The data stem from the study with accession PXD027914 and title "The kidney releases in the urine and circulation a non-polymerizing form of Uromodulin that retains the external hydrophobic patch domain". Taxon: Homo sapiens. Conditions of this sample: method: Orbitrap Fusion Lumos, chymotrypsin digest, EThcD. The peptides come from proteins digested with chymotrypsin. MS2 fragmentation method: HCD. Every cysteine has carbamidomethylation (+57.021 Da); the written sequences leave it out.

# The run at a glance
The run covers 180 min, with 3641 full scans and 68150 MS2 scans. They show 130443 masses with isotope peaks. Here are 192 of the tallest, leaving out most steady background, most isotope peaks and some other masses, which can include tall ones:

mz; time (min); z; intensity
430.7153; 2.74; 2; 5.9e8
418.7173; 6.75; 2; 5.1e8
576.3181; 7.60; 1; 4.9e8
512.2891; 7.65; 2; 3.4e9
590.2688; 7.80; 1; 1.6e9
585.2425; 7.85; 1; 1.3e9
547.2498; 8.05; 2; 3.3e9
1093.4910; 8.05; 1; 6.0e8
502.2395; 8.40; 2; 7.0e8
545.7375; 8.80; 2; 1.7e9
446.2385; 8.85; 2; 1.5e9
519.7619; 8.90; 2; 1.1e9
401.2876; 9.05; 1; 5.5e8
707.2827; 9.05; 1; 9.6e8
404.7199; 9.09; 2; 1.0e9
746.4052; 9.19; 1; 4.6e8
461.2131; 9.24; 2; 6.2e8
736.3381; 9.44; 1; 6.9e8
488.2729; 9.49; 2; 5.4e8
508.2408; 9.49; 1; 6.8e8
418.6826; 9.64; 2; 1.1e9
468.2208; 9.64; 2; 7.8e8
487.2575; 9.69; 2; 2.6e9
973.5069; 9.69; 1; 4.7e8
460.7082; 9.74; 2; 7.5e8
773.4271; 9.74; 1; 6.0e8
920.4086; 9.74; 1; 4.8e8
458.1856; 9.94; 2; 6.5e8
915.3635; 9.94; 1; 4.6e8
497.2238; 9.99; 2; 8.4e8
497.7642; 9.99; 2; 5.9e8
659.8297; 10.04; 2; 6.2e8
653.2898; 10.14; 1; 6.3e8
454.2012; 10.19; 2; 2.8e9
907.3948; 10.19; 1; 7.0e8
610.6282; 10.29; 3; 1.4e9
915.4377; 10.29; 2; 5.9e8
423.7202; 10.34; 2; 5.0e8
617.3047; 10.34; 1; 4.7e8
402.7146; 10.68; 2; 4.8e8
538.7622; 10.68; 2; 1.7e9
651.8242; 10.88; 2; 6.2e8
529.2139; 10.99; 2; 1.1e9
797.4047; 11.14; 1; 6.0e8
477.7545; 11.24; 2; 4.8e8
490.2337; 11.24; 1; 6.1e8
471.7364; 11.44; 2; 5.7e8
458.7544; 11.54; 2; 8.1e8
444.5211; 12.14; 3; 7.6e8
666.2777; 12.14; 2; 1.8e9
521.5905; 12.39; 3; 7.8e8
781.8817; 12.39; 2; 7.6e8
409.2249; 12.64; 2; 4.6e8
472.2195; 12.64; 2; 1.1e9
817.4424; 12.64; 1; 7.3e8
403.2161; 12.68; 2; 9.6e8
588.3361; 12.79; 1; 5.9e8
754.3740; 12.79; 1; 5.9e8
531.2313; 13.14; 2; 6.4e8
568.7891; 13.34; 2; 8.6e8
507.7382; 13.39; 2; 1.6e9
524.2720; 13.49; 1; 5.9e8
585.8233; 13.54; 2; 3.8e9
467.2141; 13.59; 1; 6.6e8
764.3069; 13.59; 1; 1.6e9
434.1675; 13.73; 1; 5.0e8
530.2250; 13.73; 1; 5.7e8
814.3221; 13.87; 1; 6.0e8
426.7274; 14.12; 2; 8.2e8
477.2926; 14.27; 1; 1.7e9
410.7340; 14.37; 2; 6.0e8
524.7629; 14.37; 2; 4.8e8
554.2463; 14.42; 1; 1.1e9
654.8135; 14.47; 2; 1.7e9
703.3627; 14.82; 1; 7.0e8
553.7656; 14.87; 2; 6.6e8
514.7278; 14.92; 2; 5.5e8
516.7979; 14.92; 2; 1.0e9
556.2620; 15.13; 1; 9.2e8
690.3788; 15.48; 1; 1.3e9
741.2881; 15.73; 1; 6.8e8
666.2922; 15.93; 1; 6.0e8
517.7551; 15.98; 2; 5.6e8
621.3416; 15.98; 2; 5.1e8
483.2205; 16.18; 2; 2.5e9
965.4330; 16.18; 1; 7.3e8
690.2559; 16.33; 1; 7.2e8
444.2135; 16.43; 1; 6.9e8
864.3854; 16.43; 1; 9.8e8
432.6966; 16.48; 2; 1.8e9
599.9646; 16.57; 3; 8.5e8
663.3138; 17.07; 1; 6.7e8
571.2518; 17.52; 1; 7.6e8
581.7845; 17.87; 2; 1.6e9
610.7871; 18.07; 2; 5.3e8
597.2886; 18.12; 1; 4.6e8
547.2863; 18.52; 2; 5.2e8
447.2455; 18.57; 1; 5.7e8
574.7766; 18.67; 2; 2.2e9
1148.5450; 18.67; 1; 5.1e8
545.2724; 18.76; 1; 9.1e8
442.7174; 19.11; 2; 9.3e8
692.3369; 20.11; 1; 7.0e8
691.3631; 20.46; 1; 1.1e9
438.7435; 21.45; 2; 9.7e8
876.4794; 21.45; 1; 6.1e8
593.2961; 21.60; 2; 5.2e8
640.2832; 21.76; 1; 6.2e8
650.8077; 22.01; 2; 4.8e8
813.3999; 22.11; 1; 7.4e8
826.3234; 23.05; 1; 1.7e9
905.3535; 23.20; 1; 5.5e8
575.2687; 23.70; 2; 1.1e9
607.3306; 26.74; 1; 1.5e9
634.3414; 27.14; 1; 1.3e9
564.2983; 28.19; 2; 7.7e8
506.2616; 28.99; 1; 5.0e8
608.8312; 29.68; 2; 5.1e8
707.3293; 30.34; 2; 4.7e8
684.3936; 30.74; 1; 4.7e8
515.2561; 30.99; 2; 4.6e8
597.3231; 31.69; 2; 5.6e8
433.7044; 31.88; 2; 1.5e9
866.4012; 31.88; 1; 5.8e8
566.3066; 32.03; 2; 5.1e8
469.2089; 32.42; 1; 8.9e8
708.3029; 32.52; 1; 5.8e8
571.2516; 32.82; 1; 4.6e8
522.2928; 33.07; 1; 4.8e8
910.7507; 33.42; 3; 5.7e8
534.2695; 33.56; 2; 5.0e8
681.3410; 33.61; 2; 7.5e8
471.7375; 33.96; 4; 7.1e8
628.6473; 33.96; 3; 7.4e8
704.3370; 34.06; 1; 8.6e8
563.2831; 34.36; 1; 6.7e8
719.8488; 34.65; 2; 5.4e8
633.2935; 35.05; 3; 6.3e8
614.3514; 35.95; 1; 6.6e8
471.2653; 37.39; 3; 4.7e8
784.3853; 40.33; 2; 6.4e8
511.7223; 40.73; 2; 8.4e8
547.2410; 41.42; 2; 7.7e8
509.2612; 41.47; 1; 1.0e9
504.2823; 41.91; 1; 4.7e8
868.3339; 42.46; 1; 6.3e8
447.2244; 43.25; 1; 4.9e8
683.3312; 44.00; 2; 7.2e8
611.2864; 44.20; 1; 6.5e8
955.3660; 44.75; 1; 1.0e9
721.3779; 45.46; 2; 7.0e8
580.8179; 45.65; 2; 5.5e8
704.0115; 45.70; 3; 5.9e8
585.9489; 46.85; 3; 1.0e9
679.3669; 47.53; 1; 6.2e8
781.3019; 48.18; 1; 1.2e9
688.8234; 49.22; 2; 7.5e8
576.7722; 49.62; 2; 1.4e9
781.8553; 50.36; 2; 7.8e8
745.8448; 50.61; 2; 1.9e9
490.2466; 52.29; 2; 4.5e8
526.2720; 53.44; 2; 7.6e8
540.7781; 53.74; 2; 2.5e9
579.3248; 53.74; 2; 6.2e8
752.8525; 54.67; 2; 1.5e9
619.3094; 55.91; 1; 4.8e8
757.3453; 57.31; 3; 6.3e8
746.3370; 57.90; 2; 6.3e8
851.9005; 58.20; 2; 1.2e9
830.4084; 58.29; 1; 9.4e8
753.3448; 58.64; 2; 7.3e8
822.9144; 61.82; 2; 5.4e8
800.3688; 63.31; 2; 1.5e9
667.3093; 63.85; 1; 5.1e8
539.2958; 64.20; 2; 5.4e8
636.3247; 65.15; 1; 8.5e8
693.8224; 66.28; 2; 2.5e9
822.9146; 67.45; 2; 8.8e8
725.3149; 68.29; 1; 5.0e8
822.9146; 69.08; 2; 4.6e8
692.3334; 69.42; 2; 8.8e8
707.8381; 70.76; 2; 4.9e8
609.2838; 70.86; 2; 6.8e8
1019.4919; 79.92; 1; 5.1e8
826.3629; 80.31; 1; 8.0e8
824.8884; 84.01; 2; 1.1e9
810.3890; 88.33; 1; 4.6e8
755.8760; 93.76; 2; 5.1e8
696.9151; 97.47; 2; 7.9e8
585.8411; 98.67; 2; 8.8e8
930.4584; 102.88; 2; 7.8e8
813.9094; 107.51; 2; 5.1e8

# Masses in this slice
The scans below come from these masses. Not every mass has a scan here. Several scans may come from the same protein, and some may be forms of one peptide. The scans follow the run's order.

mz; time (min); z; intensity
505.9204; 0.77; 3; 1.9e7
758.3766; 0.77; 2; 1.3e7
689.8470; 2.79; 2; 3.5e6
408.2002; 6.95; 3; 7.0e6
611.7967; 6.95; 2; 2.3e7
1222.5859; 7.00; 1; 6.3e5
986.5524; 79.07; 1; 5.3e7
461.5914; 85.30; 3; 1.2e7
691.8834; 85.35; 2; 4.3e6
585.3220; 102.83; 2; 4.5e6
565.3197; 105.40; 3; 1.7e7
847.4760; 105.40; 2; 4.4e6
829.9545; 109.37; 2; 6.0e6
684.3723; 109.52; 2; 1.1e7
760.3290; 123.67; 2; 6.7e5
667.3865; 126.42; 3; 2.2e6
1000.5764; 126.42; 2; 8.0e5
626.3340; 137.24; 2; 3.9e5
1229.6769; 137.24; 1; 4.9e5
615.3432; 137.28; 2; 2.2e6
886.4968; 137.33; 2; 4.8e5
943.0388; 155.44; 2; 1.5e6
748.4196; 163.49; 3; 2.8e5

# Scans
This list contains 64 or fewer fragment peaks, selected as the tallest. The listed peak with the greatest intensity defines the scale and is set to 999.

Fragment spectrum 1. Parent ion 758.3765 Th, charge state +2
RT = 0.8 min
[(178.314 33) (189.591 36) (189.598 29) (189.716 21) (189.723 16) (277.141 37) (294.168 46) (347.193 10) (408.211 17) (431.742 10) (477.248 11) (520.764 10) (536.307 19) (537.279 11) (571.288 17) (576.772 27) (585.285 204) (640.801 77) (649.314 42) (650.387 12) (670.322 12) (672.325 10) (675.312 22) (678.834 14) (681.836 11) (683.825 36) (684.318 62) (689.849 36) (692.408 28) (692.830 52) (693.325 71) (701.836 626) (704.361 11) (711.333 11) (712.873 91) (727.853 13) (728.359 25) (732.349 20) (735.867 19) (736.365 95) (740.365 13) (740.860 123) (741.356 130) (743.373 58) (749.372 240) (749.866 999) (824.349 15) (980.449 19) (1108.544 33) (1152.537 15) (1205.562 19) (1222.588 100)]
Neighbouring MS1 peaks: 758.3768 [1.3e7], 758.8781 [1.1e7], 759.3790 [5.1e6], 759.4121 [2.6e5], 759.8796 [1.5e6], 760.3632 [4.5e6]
Interpreted peaks: [(347.193, "y3"), (824.349, "y7"), (980.449, "y8"), (1108.544, "y9"), (1222.588, "y10"), (689.849, "y11++"), (294.168, "b2"), (408.211, "b3"), (536.307, "b4"), (692.408, "b5"), (477.248, "b7++"), (520.764, "b8++"), (585.285, "b9++"), (649.314, "b10++"), (692.830, "b11++"), (1205.562, "y10-NH3"), (277.141, "b2-NH3"), (1152.537, "b9-NH3"), (576.772, "b9-NH3++"), (640.801, "b10-NH3++"), (683.825, "b11-H2O++"), (684.318, "b11-NH3++"), (749.372, "prec-H2O++"), (749.866, "prec-NH3++")]
Peptide matches:
#1 HRNKRTCSEQSL (very strong, 99%)
Source protein: a variant or close relative of Mannan-binding lectin serine protease 2 (MASP2, O00187)

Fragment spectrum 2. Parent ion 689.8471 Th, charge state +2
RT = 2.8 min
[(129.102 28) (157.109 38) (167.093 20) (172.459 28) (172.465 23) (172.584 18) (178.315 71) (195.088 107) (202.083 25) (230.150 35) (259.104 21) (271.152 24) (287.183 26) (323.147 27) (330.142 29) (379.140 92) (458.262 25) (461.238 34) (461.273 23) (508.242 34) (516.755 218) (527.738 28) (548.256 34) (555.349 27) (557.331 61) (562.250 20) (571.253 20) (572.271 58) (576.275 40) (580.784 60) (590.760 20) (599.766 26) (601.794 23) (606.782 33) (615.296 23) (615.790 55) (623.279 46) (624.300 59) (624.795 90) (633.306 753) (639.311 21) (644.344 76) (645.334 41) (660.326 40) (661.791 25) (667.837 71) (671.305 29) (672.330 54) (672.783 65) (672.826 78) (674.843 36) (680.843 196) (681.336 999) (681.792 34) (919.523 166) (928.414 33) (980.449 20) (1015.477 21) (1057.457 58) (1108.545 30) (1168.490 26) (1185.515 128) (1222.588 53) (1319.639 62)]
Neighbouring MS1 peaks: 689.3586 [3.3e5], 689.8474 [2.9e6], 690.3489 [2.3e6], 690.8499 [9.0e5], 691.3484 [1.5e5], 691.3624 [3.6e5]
Against scan 1, the neutral mass is about 137.06 Da lighter. Shared peaks include that scan's y8, y9 and y10. Moved by the same mass, divided by the ion's charge: that scan's b3 to 271.152 (b2 here), b5 to 555.349 (b4 here), b9++ to 516.755 (b8++ here), b10++ to 580.784 (b9++ here), b11++ to 624.300 (b10++ here).
Interpreted peaks: [(980.449, "y8"), (1108.545, "y9"), (1222.588, "y10"), (271.152, "b2"), (555.349, "b4"), (516.755, "b8++"), (580.784, "b9++"), (624.300, "b10++"), (1015.477, "b8-NH3"), (508.242, "b8-NH3++"), (572.271, "b9-NH3++"), (615.296, "b10-H2O++"), (615.790, "b10-NH3++"), (680.843, "prec-H2O++"), (681.336, "prec-NH3++")]
Peptide matches:
#1 RNKRTCSEQSL (very strong, 99%)
Source protein: a variant or close relative of Mannan-binding lectin serine protease 2 (MASP2, O00187)

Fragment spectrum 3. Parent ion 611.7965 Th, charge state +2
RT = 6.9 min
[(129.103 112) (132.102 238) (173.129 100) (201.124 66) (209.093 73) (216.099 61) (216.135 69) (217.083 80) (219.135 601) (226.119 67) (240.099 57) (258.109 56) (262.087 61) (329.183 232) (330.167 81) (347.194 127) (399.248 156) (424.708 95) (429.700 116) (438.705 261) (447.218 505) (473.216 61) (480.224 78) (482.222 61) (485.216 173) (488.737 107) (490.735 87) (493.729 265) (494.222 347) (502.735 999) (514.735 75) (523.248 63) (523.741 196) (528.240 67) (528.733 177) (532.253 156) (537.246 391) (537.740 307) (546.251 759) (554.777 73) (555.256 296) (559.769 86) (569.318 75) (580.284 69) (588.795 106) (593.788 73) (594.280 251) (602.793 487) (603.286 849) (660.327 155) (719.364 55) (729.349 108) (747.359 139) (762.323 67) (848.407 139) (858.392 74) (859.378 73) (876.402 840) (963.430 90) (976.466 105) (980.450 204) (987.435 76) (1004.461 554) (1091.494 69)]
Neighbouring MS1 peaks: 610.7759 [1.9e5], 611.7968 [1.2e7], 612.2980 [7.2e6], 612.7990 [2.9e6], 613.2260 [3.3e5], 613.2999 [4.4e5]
Relative to scan 2, this peptide measures about 156.10 Da lighter. Shared peaks include that scan's y8. Shifted by that mass, divided by the ion's charge: that scan's b4 to 399.248 (b3 here), b8++ to 438.705 (b7++ here), b9++ to 502.735 (b8++ here), b10++ to 546.251 (b9++ here).
Interpreted peaks: [(132.102, "y1"), (219.135, "y2"), (347.194, "y3"), (980.450, "y8"), (554.777, "y9++"), (399.248, "b3"), (660.327, "b5"), (747.359, "b6"), (876.402, "b7"), (438.705, "b7++"), (1004.461, "b8"), (502.735, "b8++"), (1091.494, "b9"), (546.251, "b9++"), (201.124, "y2-H2O"), (329.183, "y3-H2O"), (330.167, "y3-NH3"), (963.430, "y8-NH3"), (226.119, "b2-NH3"), (729.349, "b6-H2O"), (858.392, "b7-H2O"), (859.378, "b7-NH3"), (429.700, "b7-H2O++"), (987.435, "b8-NH3"), (493.729, "b8-H2O++"), (494.222, "b8-NH3++"), (537.246, "b9-H2O++"), (537.740, "b9-NH3++"), (719.364, "a6"), (848.407, "a7"), (976.466, "a8"), (602.793, "prec-H2O++"), (603.286, "prec-NH3++"), (216.099, "internal QS"), (217.083, "internal SE"), (240.099, "internal EQ-H2O"), (258.109, "internal EQ"), (262.087, "internal TC")]
Peptide matches:
#1 NKRTCSEQSL (very strong, 99%)
Source protein: a variant or close relative of Mannan-binding lectin serine protease 2 (MASP2, O00187)

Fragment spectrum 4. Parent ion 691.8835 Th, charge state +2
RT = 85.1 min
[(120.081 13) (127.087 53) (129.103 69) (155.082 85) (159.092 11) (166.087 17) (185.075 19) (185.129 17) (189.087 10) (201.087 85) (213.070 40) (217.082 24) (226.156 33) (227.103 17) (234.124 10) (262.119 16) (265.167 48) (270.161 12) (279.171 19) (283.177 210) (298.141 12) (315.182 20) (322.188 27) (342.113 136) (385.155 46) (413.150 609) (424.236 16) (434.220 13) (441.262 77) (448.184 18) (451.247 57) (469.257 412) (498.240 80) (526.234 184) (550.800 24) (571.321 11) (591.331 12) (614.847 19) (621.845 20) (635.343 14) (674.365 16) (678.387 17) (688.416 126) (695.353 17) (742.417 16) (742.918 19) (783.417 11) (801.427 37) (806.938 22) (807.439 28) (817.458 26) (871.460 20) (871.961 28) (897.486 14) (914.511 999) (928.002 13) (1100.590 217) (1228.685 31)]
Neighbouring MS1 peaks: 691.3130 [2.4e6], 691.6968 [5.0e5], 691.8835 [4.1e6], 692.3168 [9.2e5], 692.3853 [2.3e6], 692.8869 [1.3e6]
Interpreted peaks: [(688.416, "y6"), (817.458, "y7"), (914.511, "y8"), (1100.590, "y9"), (550.800, "y9++"), (1228.685, "y10"), (614.847, "y10++"), (155.082, "b2"), (283.177, "b3"), (469.257, "b4"), (695.353, "b6"), (897.486, "y8-NH3"), (265.167, "b3-H2O"), (451.247, "b4-H2O"), (127.087, "a2"), (441.262, "a4"), (226.156, "internal PK"), (227.103, "internal PE"), (315.182, "internal KW"), (120.081, "immonium F"), (159.092, "immonium W")]
Peptide matches:
#1 GPKWPEPVFGRL (strong, 90%)
Source protein: Mannan-binding lectin serine protease 2 (MASP2, O00187)

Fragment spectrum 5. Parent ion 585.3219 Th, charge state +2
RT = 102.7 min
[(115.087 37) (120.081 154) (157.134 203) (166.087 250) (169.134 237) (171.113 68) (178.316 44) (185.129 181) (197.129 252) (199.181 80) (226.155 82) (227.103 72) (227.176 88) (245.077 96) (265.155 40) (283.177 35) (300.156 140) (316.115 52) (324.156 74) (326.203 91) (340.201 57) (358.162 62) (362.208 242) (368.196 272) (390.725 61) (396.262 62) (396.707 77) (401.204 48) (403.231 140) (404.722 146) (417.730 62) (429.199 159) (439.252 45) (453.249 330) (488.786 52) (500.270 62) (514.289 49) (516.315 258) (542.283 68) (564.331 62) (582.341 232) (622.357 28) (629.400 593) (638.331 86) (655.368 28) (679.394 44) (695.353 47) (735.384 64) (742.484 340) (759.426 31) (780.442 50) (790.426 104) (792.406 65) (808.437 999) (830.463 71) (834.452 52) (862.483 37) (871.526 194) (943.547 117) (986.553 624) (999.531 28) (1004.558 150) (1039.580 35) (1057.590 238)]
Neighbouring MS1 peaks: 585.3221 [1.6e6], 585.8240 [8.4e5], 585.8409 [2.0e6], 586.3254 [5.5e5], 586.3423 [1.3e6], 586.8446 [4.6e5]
Interpreted peaks: [(166.087, "y1"), (265.155, "y2"), (362.208, "y3"), (999.531, "y8"), (500.270, "y8++"), (171.113, "b2"), (396.262, "b4"), (582.341, "b5"), (679.394, "b6"), (340.201, "b6++"), (808.437, "b7"), (404.722, "b7++"), (453.249, "b8++"), (1004.558, "b9"), (564.331, "b5-H2O"), (790.426, "b7-H2O"), (986.553, "b9-H2O"), (780.442, "a7"), (169.134, "internal PV-CO"), (197.129, "internal PV"), (226.155, "internal PK"), (227.103, "internal PE"), (283.177, "internal GPK"), (324.156, "internal PEP"), (638.331, "internal PKWPE"), (735.384, "internal PKWPEP"), (120.081, "immonium F")]
Peptide matches:
#1 LGPKWPEPVF (very strong, 99%)
Source protein: Mannan-binding lectin serine protease 2 (MASP2, O00187)

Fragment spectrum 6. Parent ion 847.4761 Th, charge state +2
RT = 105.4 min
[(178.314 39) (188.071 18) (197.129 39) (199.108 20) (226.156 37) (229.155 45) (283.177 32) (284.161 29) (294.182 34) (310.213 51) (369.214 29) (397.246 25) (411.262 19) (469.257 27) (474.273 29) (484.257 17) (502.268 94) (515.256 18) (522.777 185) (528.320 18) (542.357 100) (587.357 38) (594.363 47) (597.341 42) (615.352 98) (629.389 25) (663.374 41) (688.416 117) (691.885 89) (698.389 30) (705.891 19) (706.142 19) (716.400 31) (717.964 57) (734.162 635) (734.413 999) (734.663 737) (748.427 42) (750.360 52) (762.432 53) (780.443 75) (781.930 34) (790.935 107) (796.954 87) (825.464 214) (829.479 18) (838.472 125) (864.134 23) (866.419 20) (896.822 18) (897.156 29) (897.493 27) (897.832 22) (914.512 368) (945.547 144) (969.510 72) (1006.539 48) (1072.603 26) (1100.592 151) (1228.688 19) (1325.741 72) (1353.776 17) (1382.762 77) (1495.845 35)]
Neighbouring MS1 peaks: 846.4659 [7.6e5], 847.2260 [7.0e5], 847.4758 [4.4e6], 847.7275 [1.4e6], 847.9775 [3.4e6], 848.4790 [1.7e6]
Compared with scan 4, the neutral mass is about 311.19 Da heavier. The peaks in common include scan 4's y6, y8, y9 and y10. Shifted by that mass: scan 4's b3 to 594.363 (b6 here), b4 to 780.443 (b7 here), b6 to 1006.539 (b9 here).
Interpreted peaks: [(688.416, "y6"), (914.512, "y8"), (1100.592, "y9"), (1228.688, "y10"), (1325.741, "y11"), (663.374, "y11++"), (1382.762, "y12"), (691.885, "y12++"), (1495.845, "y13"), (748.427, "y13++"), (796.954, "y14++"), (199.108, "b2"), (369.214, "b4"), (594.363, "b6"), (780.443, "b7"), (1006.539, "b9"), (781.930, "b14++"), (897.493, "y8-NH3"), (294.182, "b3-H2O"), (762.432, "b7-H2O"), (838.472, "prec-H2O++"), (283.177, "internal GPK"), (469.257, "internal GPKW")]
Peptide matches:
#1 TPLGPKWPEPVFGRL (very strong, 99%)
Source protein: Mannan-binding lectin serine protease 2 (MASP2, O00187)

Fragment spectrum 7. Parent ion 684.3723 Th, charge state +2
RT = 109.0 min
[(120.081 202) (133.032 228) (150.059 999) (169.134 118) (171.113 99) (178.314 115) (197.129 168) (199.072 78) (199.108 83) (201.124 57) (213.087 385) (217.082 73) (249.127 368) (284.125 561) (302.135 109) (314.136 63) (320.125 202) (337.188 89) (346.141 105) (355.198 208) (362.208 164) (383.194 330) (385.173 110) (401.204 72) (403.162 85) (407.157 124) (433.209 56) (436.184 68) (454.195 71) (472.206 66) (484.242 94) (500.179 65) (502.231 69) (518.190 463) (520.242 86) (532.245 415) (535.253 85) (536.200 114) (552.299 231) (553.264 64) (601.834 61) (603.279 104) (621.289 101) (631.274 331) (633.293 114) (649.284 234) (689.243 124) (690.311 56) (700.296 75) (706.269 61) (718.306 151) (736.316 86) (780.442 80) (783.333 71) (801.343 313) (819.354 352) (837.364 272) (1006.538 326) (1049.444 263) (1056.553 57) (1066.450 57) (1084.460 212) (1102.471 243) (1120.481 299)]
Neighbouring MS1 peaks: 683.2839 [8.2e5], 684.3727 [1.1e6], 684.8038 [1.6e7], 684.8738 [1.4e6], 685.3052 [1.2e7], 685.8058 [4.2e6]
Against scan 5, the neutral mass is about 198.10 Da heavier. Shared peaks include that scan's y3. Shifted by that mass, divided by the ion's charge: scan 5's b5 to 780.442 (b7 here), b7 to 1006.538 (b9 here), b8++ to 552.299 (b10++ here).
Interpreted peaks: [(362.208, "y3"), (1056.553, "y9"), (199.108, "b2"), (780.442, "b7"), (1006.538, "b9"), (552.299, "b10++"), (601.834, "b11++"), (171.113, "a2"), (120.081, "immonium F")]
Peptide matches:
#1 TPLGPKWPEPVF (moderate, 80%)
#2 anything else (very weak, 20%)
Source protein: Mannan-binding lectin serine protease 2 (MASP2, O00187), if the peptide is right

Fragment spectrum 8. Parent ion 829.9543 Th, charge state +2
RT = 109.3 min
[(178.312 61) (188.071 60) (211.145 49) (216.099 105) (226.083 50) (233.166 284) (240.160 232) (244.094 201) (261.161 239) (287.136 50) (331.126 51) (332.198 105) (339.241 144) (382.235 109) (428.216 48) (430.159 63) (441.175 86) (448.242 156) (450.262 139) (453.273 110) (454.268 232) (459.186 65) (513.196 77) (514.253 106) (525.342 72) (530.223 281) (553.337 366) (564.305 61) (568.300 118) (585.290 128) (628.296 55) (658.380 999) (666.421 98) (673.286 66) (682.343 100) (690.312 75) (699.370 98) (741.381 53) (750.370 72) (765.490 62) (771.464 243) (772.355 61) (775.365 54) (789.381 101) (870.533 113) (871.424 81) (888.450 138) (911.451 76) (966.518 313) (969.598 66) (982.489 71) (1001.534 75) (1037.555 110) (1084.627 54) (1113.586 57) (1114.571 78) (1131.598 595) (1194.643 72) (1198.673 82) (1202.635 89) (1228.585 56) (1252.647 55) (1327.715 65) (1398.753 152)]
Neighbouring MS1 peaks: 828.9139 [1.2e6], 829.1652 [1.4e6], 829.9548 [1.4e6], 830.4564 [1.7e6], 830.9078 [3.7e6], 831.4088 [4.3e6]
Interpreted peaks: [(448.242, "y4"), (658.380, "y6"), (771.464, "y7"), (870.533, "y8"), (969.598, "y9"), (1084.627, "y10"), (1198.673, "y11"), (1327.715, "y12"), (1398.753, "y13"), (261.161, "b2"), (332.198, "b3"), (690.312, "b6"), (789.381, "b7"), (888.450, "b8"), (1001.534, "b9"), (673.286, "b6-NH3"), (772.355, "b7-NH3"), (871.424, "b8-NH3"), (1194.643, "b11-NH3"), (233.166, "a2"), (339.241, "internal PLK"), (428.216, "internal NDVV"), (430.159, "internal AEND"), (454.268, "internal PLKD"), (553.337, "internal PLKDV")]
Peptide matches:
#1 IFAENDVVIPLKDVS (very strong, 99%)
Source protein: Carboxymethylenebutenolidase homolog (CMBL, Q96DG6)

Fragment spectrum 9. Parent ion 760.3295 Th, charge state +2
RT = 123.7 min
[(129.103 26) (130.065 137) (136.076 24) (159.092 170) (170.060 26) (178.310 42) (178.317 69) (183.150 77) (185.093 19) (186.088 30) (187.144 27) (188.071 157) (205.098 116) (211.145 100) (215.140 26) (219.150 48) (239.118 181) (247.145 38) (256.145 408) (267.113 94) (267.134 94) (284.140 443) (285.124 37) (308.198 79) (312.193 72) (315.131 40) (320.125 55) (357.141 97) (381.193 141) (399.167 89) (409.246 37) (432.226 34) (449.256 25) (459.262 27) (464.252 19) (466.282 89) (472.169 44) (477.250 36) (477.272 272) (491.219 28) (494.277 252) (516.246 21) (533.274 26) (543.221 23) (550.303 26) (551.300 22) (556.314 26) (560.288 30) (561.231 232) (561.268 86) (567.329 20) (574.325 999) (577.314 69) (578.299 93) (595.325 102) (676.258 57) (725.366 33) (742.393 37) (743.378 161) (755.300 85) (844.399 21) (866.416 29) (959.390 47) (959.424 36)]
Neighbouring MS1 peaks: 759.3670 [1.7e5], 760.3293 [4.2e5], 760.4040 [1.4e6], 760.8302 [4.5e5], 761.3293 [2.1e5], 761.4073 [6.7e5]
Interpreted peaks: [(205.098, "y1"), (320.125, "y2"), (561.231, "y5"), (676.258, "y6"), (959.390, "y8"), (247.145, "b2"), (432.226, "b4"), (561.268, "b5"), (844.399, "b7"), (959.424, "b8"), (543.221, "y5-H2O"), (219.150, "a2"), (533.274, "a5"), (159.092, "immonium W")]
Peptide matches:
#1 FVGQEPWDPSGDW (very strong, 99%)
Source protein: Carboxymethylenebutenolidase homolog (CMBL, Q96DG6)

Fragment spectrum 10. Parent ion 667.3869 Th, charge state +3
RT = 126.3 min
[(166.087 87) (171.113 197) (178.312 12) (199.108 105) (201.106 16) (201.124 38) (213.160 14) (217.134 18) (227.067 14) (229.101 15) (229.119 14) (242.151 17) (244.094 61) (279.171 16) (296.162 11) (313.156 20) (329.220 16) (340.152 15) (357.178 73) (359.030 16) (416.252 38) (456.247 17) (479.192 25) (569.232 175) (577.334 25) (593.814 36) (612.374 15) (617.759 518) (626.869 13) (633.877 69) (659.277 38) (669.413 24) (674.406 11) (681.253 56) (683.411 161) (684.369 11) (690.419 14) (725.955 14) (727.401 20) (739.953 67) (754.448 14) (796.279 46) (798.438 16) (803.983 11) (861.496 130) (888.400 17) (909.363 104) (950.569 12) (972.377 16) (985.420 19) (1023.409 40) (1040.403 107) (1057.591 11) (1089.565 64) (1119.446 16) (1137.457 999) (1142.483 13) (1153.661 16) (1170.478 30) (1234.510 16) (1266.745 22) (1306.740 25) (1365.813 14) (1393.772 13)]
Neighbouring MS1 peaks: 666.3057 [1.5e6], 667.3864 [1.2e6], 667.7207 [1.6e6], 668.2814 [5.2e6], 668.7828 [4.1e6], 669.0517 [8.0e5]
Interpreted peaks: [(166.087, "y1"), (279.171, "y2"), (201.124, "b2"), (329.220, "b3"), (416.252, "b4"), (612.374, "b6"), (727.401, "b7"), (798.438, "b8"), (1153.661, "b12"), (577.334, "b12++"), (1266.745, "b13"), (633.877, "b13++"), (1365.813, "b14"), (683.411, "b14++"), (739.953, "b15++"), (803.983, "b16++"), (861.496, "b17++"), (674.406, "b14-H2O++")]
Peptide matches:
#1 VTKSPVDAGKAVIVIQDIF (very strong, 99%)
Source protein: Carboxymethylenebutenolidase homolog (CMBL, Q96DG6)

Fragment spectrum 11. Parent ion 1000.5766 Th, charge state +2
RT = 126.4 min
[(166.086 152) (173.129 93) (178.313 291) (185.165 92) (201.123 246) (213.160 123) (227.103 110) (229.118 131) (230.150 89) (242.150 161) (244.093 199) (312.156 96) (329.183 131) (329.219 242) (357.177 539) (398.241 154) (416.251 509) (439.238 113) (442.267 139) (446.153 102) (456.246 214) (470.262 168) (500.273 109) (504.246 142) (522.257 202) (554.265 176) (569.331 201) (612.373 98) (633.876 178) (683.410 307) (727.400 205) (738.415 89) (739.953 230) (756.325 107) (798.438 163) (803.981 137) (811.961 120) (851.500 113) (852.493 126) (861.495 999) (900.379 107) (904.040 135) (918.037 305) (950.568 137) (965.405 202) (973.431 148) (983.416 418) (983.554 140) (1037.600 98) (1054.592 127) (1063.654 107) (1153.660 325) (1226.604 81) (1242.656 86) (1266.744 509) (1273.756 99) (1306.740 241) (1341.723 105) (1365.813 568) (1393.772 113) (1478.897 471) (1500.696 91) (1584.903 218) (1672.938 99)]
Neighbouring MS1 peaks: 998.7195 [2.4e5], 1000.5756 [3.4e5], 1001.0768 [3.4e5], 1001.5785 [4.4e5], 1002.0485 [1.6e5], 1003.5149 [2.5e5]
Same neutral mass as scan 10, in a different charge state and at about the same time. Shared peaks include scan 10's b13, b13++, b14, b14++, b15++, b16++, b17++ and y1.
Interpreted peaks: [(166.086, "y1"), (522.257, "y4"), (1273.756, "y12"), (1584.903, "y15"), (201.123, "b2"), (329.219, "b3"), (416.251, "b4"), (612.373, "b6"), (727.400, "b7"), (798.438, "b8"), (983.554, "b10"), (1054.592, "b11"), (1153.660, "b12"), (1266.744, "b13"), (633.876, "b13++"), (1365.813, "b14"), (683.410, "b14++"), (1478.897, "b15"), (739.953, "b15++"), (803.981, "b16++"), (861.495, "b17++"), (918.037, "b18++"), (504.246, "y4-H2O"), (398.241, "b4-H2O"), (852.493, "b17-H2O++"), (173.129, "a2"), (185.165, "internal VI-CO"), (213.160, "internal VI"), (229.118, "internal DI"), (230.150, "internal TK"), (242.150, "internal IQ"), (244.093, "internal QD"), (312.156, "internal PVD"), (357.177, "internal IQD"), (456.246, "internal VIQD"), (470.262, "internal IQDI")]
Peptide matches:
#1 VTKSPVDAGKAVIVIQDIF (very strong, 99%)
Source protein: Carboxymethylenebutenolidase homolog (CMBL, Q96DG6)

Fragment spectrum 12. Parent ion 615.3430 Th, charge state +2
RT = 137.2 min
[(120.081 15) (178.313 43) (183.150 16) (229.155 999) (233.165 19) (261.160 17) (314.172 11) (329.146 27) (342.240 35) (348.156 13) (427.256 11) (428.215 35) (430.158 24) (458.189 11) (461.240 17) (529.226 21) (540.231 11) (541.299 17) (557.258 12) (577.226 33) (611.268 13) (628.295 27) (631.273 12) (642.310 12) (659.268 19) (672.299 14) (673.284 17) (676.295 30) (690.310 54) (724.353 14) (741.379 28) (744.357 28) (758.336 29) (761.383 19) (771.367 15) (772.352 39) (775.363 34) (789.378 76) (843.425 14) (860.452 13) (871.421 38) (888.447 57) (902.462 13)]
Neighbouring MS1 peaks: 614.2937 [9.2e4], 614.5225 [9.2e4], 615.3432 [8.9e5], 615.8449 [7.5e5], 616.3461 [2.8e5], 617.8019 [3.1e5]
Compared with scan 8, the neutral mass is about 429.22 Da lighter. The peaks in common include that scan's b2, b6, b7 and b8. Moved by the same mass: scan 8's y6 to 229.155 (y2 here), y7 to 342.240 (y3 here).
Interpreted peaks: [(229.155, "y2"), (342.240, "y3"), (261.160, "b2"), (461.240, "b4"), (690.310, "b6"), (789.378, "b7"), (888.447, "b8"), (672.299, "b6-H2O"), (673.284, "b6-NH3"), (771.367, "b7-H2O"), (772.352, "b7-NH3"), (871.421, "b8-NH3"), (233.165, "a2"), (761.383, "a7"), (860.452, "a8"), (314.172, "internal DVV"), (329.146, "internal NDV"), (348.156, "internal FAE"), (427.256, "internal DVVI"), (428.215, "internal NDVV"), (430.158, "internal AEND"), (458.189, "internal ENDV"), (120.081, "immonium F")]
Peptide matches:
#1 IFAENDVVIPL (very strong, 99%)
Source protein: Carboxymethylenebutenolidase homolog (CMBL, Q96DG6)

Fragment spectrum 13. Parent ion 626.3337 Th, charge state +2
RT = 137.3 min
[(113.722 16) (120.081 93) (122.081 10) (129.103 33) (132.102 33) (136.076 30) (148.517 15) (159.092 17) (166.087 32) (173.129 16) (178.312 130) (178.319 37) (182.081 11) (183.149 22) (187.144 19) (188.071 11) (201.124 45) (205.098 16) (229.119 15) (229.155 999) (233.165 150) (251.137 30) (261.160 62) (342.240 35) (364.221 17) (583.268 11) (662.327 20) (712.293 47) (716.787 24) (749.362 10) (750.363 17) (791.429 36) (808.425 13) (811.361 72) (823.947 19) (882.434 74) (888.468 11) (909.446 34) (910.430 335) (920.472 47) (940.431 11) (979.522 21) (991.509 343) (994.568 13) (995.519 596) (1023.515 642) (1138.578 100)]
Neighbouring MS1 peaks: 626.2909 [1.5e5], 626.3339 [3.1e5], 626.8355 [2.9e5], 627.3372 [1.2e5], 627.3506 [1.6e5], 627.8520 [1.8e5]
Relative to scan 12, this peptide measures about 21.98 Da heavier. Shared peaks include scan 12's b2, y2 and y3. Moved by the same mass: that scan's b6 to 712.293, b7 to 811.361, b8 to 910.430.
Interpreted peaks: [(132.102, "y1"), (229.155, "y2"), (342.240, "y3"), (791.429, "y7"), (920.472, "y8"), (991.509, "y9"), (1138.578, "y10"), (261.160, "b2"), (712.293, "b6"), (811.361, "b7"), (910.430, "b8"), (1023.515, "b9"), (233.165, "a2"), (882.434, "a8"), (995.519, "a9"), (120.081, "immonium F")]
Peptide matches:
#1 IFAENDVVIPL, carrying a sodium ion in place of a proton (+21.982 Da) at an undetermined site (strong, 90%)
Source protein: Carboxymethylenebutenolidase homolog (CMBL, Q96DG6)

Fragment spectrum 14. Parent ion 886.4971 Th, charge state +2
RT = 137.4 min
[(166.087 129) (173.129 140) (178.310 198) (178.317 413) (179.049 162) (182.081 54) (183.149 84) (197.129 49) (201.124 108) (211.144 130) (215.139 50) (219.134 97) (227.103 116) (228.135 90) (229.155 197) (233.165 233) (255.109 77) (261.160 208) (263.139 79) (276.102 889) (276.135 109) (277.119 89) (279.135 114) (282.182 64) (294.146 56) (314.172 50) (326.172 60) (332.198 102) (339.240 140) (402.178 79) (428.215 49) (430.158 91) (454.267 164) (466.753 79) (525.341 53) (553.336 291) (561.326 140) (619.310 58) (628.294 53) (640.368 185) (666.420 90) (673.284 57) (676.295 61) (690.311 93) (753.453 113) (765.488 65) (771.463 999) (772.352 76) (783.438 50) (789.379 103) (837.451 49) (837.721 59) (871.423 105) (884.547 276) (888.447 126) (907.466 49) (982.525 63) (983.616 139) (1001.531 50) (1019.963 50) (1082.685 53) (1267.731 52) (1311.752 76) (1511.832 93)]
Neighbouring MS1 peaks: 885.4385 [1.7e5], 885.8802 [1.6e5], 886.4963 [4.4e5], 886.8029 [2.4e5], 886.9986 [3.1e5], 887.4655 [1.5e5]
Relative to scan 8, the neutral mass is about 113.09 Da heavier. The peaks in common include scan 8's b2, b3, b6, b7, b8 and b9. Moved by the same mass: that scan's y4 to 561.326 (y5 here), y6 to 771.463 (y7 here), y7 to 884.547 (y8 here), y8 to 983.616 (y9 here), y9 to 1082.685 (y10 here).
Interpreted peaks: [(219.134, "y2"), (561.326, "y5"), (771.463, "y7"), (884.547, "y8"), (983.616, "y9"), (1082.685, "y10"), (1311.752, "y12"), (1511.832, "y14"), (261.160, "b2"), (332.198, "b3"), (690.311, "b6"), (789.379, "b7"), (888.447, "b8"), (1001.531, "b9"), (201.124, "y2-H2O"), (753.453, "y7-H2O"), (673.284, "b6-NH3"), (772.352, "b7-NH3"), (871.423, "b8-NH3"), (233.165, "a2"), (314.172, "internal DVV"), (339.240, "internal PLK"), (428.215, "internal NDVV"), (430.158, "internal AEND"), (454.267, "internal PLKD"), (553.336, "internal PLKDV"), (640.368, "internal PLKDVS")]
Peptide matches:
#1 IFAENDVVIPLKDVSL (very strong, 99%)
Source protein: Carboxymethylenebutenolidase homolog (CMBL, Q96DG6)

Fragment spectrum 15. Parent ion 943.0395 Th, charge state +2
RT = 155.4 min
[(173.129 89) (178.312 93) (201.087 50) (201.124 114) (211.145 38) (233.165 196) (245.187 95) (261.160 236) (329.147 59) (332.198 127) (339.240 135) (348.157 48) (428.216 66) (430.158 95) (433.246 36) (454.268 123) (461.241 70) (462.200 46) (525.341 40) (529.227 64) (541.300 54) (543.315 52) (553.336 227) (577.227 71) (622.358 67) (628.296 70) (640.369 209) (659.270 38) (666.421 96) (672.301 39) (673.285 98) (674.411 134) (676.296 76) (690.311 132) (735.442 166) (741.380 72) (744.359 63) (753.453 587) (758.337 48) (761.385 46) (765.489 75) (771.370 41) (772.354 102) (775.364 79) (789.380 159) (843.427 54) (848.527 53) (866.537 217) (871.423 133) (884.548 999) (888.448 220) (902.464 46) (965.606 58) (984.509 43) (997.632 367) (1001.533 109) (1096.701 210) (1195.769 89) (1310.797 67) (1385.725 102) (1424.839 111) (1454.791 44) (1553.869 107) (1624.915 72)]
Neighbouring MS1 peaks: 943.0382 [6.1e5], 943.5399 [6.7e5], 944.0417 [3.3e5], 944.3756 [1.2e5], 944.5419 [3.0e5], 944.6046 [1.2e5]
Against scan 14, the neutral mass is about 113.08 Da heavier. Recurring here: that scan's b2, b3, b6, b7, b8 and b9. Shifted by that mass: scan 14's y5 to 674.411 (y6 here), y7 to 884.548 (y8 here), y8 to 997.632 (y9 here), y9 to 1096.701 (y10 here), y10 to 1195.769 (y11 here).
Interpreted peaks: [(245.187, "y2"), (674.411, "y6"), (884.548, "y8"), (997.632, "y9"), (1096.701, "y10"), (1195.769, "y11"), (1310.797, "y12"), (1424.839, "y13"), (1624.915, "y15"), (261.160, "b2"), (332.198, "b3"), (461.241, "b4"), (690.311, "b6"), (789.380, "b7"), (888.448, "b8"), (1001.533, "b9"), (1454.791, "b13"), (1553.869, "b14"), (866.537, "y8-H2O"), (672.301, "b6-H2O"), (673.285, "b6-NH3"), (771.370, "b7-H2O"), (772.354, "b7-NH3"), (871.423, "b8-NH3"), (984.509, "b9-NH3"), (233.165, "a2"), (433.246, "a4"), (761.385, "a7"), (173.129, "internal SL-CO"), (201.087, "internal AE"), (201.124, "internal SL"), (211.145, "internal IP"), (329.147, "internal NDV"), (339.240, "internal PLK"), (348.157, "internal FAE"), (428.216, "internal NDVV"), (430.158, "internal AEND"), (454.268, "internal PLKD"), (462.200, "internal FAEN"), (553.336, "internal PLKDV"), (640.369, "internal PLKDVS")]
Peptide matches:
#1 IFAENDVVIPLKDVSLL (very strong, 99%)
Source protein: Carboxymethylenebutenolidase homolog (CMBL, Q96DG6)

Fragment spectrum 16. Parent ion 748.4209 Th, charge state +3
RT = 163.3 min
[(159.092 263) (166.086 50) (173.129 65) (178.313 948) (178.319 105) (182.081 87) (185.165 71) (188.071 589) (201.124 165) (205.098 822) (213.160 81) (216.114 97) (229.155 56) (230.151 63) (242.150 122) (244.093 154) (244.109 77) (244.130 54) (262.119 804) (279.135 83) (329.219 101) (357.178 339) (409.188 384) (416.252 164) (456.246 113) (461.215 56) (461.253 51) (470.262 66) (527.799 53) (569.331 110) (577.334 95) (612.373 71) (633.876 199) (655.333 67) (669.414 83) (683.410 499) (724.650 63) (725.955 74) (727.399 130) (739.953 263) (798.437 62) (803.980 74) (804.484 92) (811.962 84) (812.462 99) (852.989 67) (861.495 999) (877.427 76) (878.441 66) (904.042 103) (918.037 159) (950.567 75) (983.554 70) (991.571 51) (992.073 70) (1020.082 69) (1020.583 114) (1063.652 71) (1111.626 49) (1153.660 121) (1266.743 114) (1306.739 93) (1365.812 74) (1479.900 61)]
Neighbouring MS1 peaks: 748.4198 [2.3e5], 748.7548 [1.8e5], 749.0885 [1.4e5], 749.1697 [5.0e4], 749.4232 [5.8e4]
Compared with scan 10, this peptide measures about 243.10 Da heavier. Shared peaks include scan 10's b12++, b13, b13++, b14, b14++, b15++, b16++ and b17++. Shifted by that mass: scan 10's y1 to 409.188 (y3 here).
Interpreted peaks: [(205.098, "y1"), (262.119, "y2"), (409.188, "y3"), (878.441, "y7"), (201.124, "b2"), (329.219, "b3"), (416.252, "b4"), (612.373, "b6"), (727.399, "b7"), (798.437, "b8"), (983.554, "b10"), (527.799, "b11++"), (1153.660, "b12"), (577.334, "b12++"), (1266.743, "b13"), (633.876, "b13++"), (1365.812, "b14"), (683.410, "b14++"), (739.953, "b15++"), (803.980, "b16++"), (861.495, "b17++"), (918.037, "b18++"), (991.571, "b19++"), (1020.082, "b20++"), (244.109, "y2-H2O"), (852.989, "b17-NH3++"), (173.129, "a2"), (185.165, "internal VI-CO"), (213.160, "internal VI"), (230.151, "internal TK"), (242.150, "internal IQ"), (244.093, "internal QD"), (357.178, "internal IQD"), (456.246, "internal VIQD"), (470.262, "internal IQDI"), (159.092, "immonium W"), (804.484, "b16++ M+1"), (992.073, "b19++ M+1"), (1020.583, "b20++ M+1")]
Peptide matches:
#1 VTKSPVDAGKAVIVIQDIFGW (very strong, 99%)
Source protein: Carboxymethylenebutenolidase homolog (CMBL, Q96DG6)

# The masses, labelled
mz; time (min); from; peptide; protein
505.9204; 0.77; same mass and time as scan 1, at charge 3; HRNKRTCSEQSL; a variant or close relative of MASP2
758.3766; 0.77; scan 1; HRNKRTCSEQSL; a variant or close relative of MASP2
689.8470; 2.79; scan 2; RNKRTCSEQSL; a variant or close relative of MASP2
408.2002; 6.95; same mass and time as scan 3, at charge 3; NKRTCSEQSL; a variant or close relative of MASP2
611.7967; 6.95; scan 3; NKRTCSEQSL; a variant or close relative of MASP2
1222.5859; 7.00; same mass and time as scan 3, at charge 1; NKRTCSEQSL; a variant or close relative of MASP2
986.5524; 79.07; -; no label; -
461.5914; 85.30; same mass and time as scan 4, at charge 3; GPKWPEPVFGRL; MASP2
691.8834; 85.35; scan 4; GPKWPEPVFGRL; MASP2
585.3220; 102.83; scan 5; LGPKWPEPVF; MASP2
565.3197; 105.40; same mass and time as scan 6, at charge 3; TPLGPKWPEPVFGRL; MASP2
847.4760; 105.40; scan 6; TPLGPKWPEPVFGRL; MASP2
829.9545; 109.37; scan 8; IFAENDVVIPLKDVS; CMBL
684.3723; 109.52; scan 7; TPLGPKWPEPVF (uncertain); MASP2, if the peptide is right
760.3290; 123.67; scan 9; FVGQEPWDPSGDW; CMBL
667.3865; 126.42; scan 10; VTKSPVDAGKAVIVIQDIF; CMBL
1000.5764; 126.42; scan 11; VTKSPVDAGKAVIVIQDIF; CMBL
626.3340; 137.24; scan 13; IFAENDVVIPL and a sodium ion in place of a proton (+21.982 Da), position not fixed by the fragments; CMBL
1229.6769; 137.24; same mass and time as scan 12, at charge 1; IFAENDVVIPL; CMBL
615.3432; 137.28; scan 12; IFAENDVVIPL; CMBL
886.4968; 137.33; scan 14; IFAENDVVIPLKDVSL; CMBL
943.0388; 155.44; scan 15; IFAENDVVIPLKDVSLL; CMBL
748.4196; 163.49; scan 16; VTKSPVDAGKAVIVIQDIFGW; CMBL

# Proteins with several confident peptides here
- Scans 1, 2, 3, 4, 5 and 6: 6 peptides of Mannan-binding lectin serine protease 2 (MASP2, O00187) or of its close relatives. Scan 7 may belong here too.
- Scans 8, 9, 10, 11, 12, 13, 14, 15 and 16: 7 peptides of Carboxymethylenebutenolidase homolog (CMBL, Q96DG6). These scans cover residues 34-54, 79-91 and 174-190 of its 245 residues.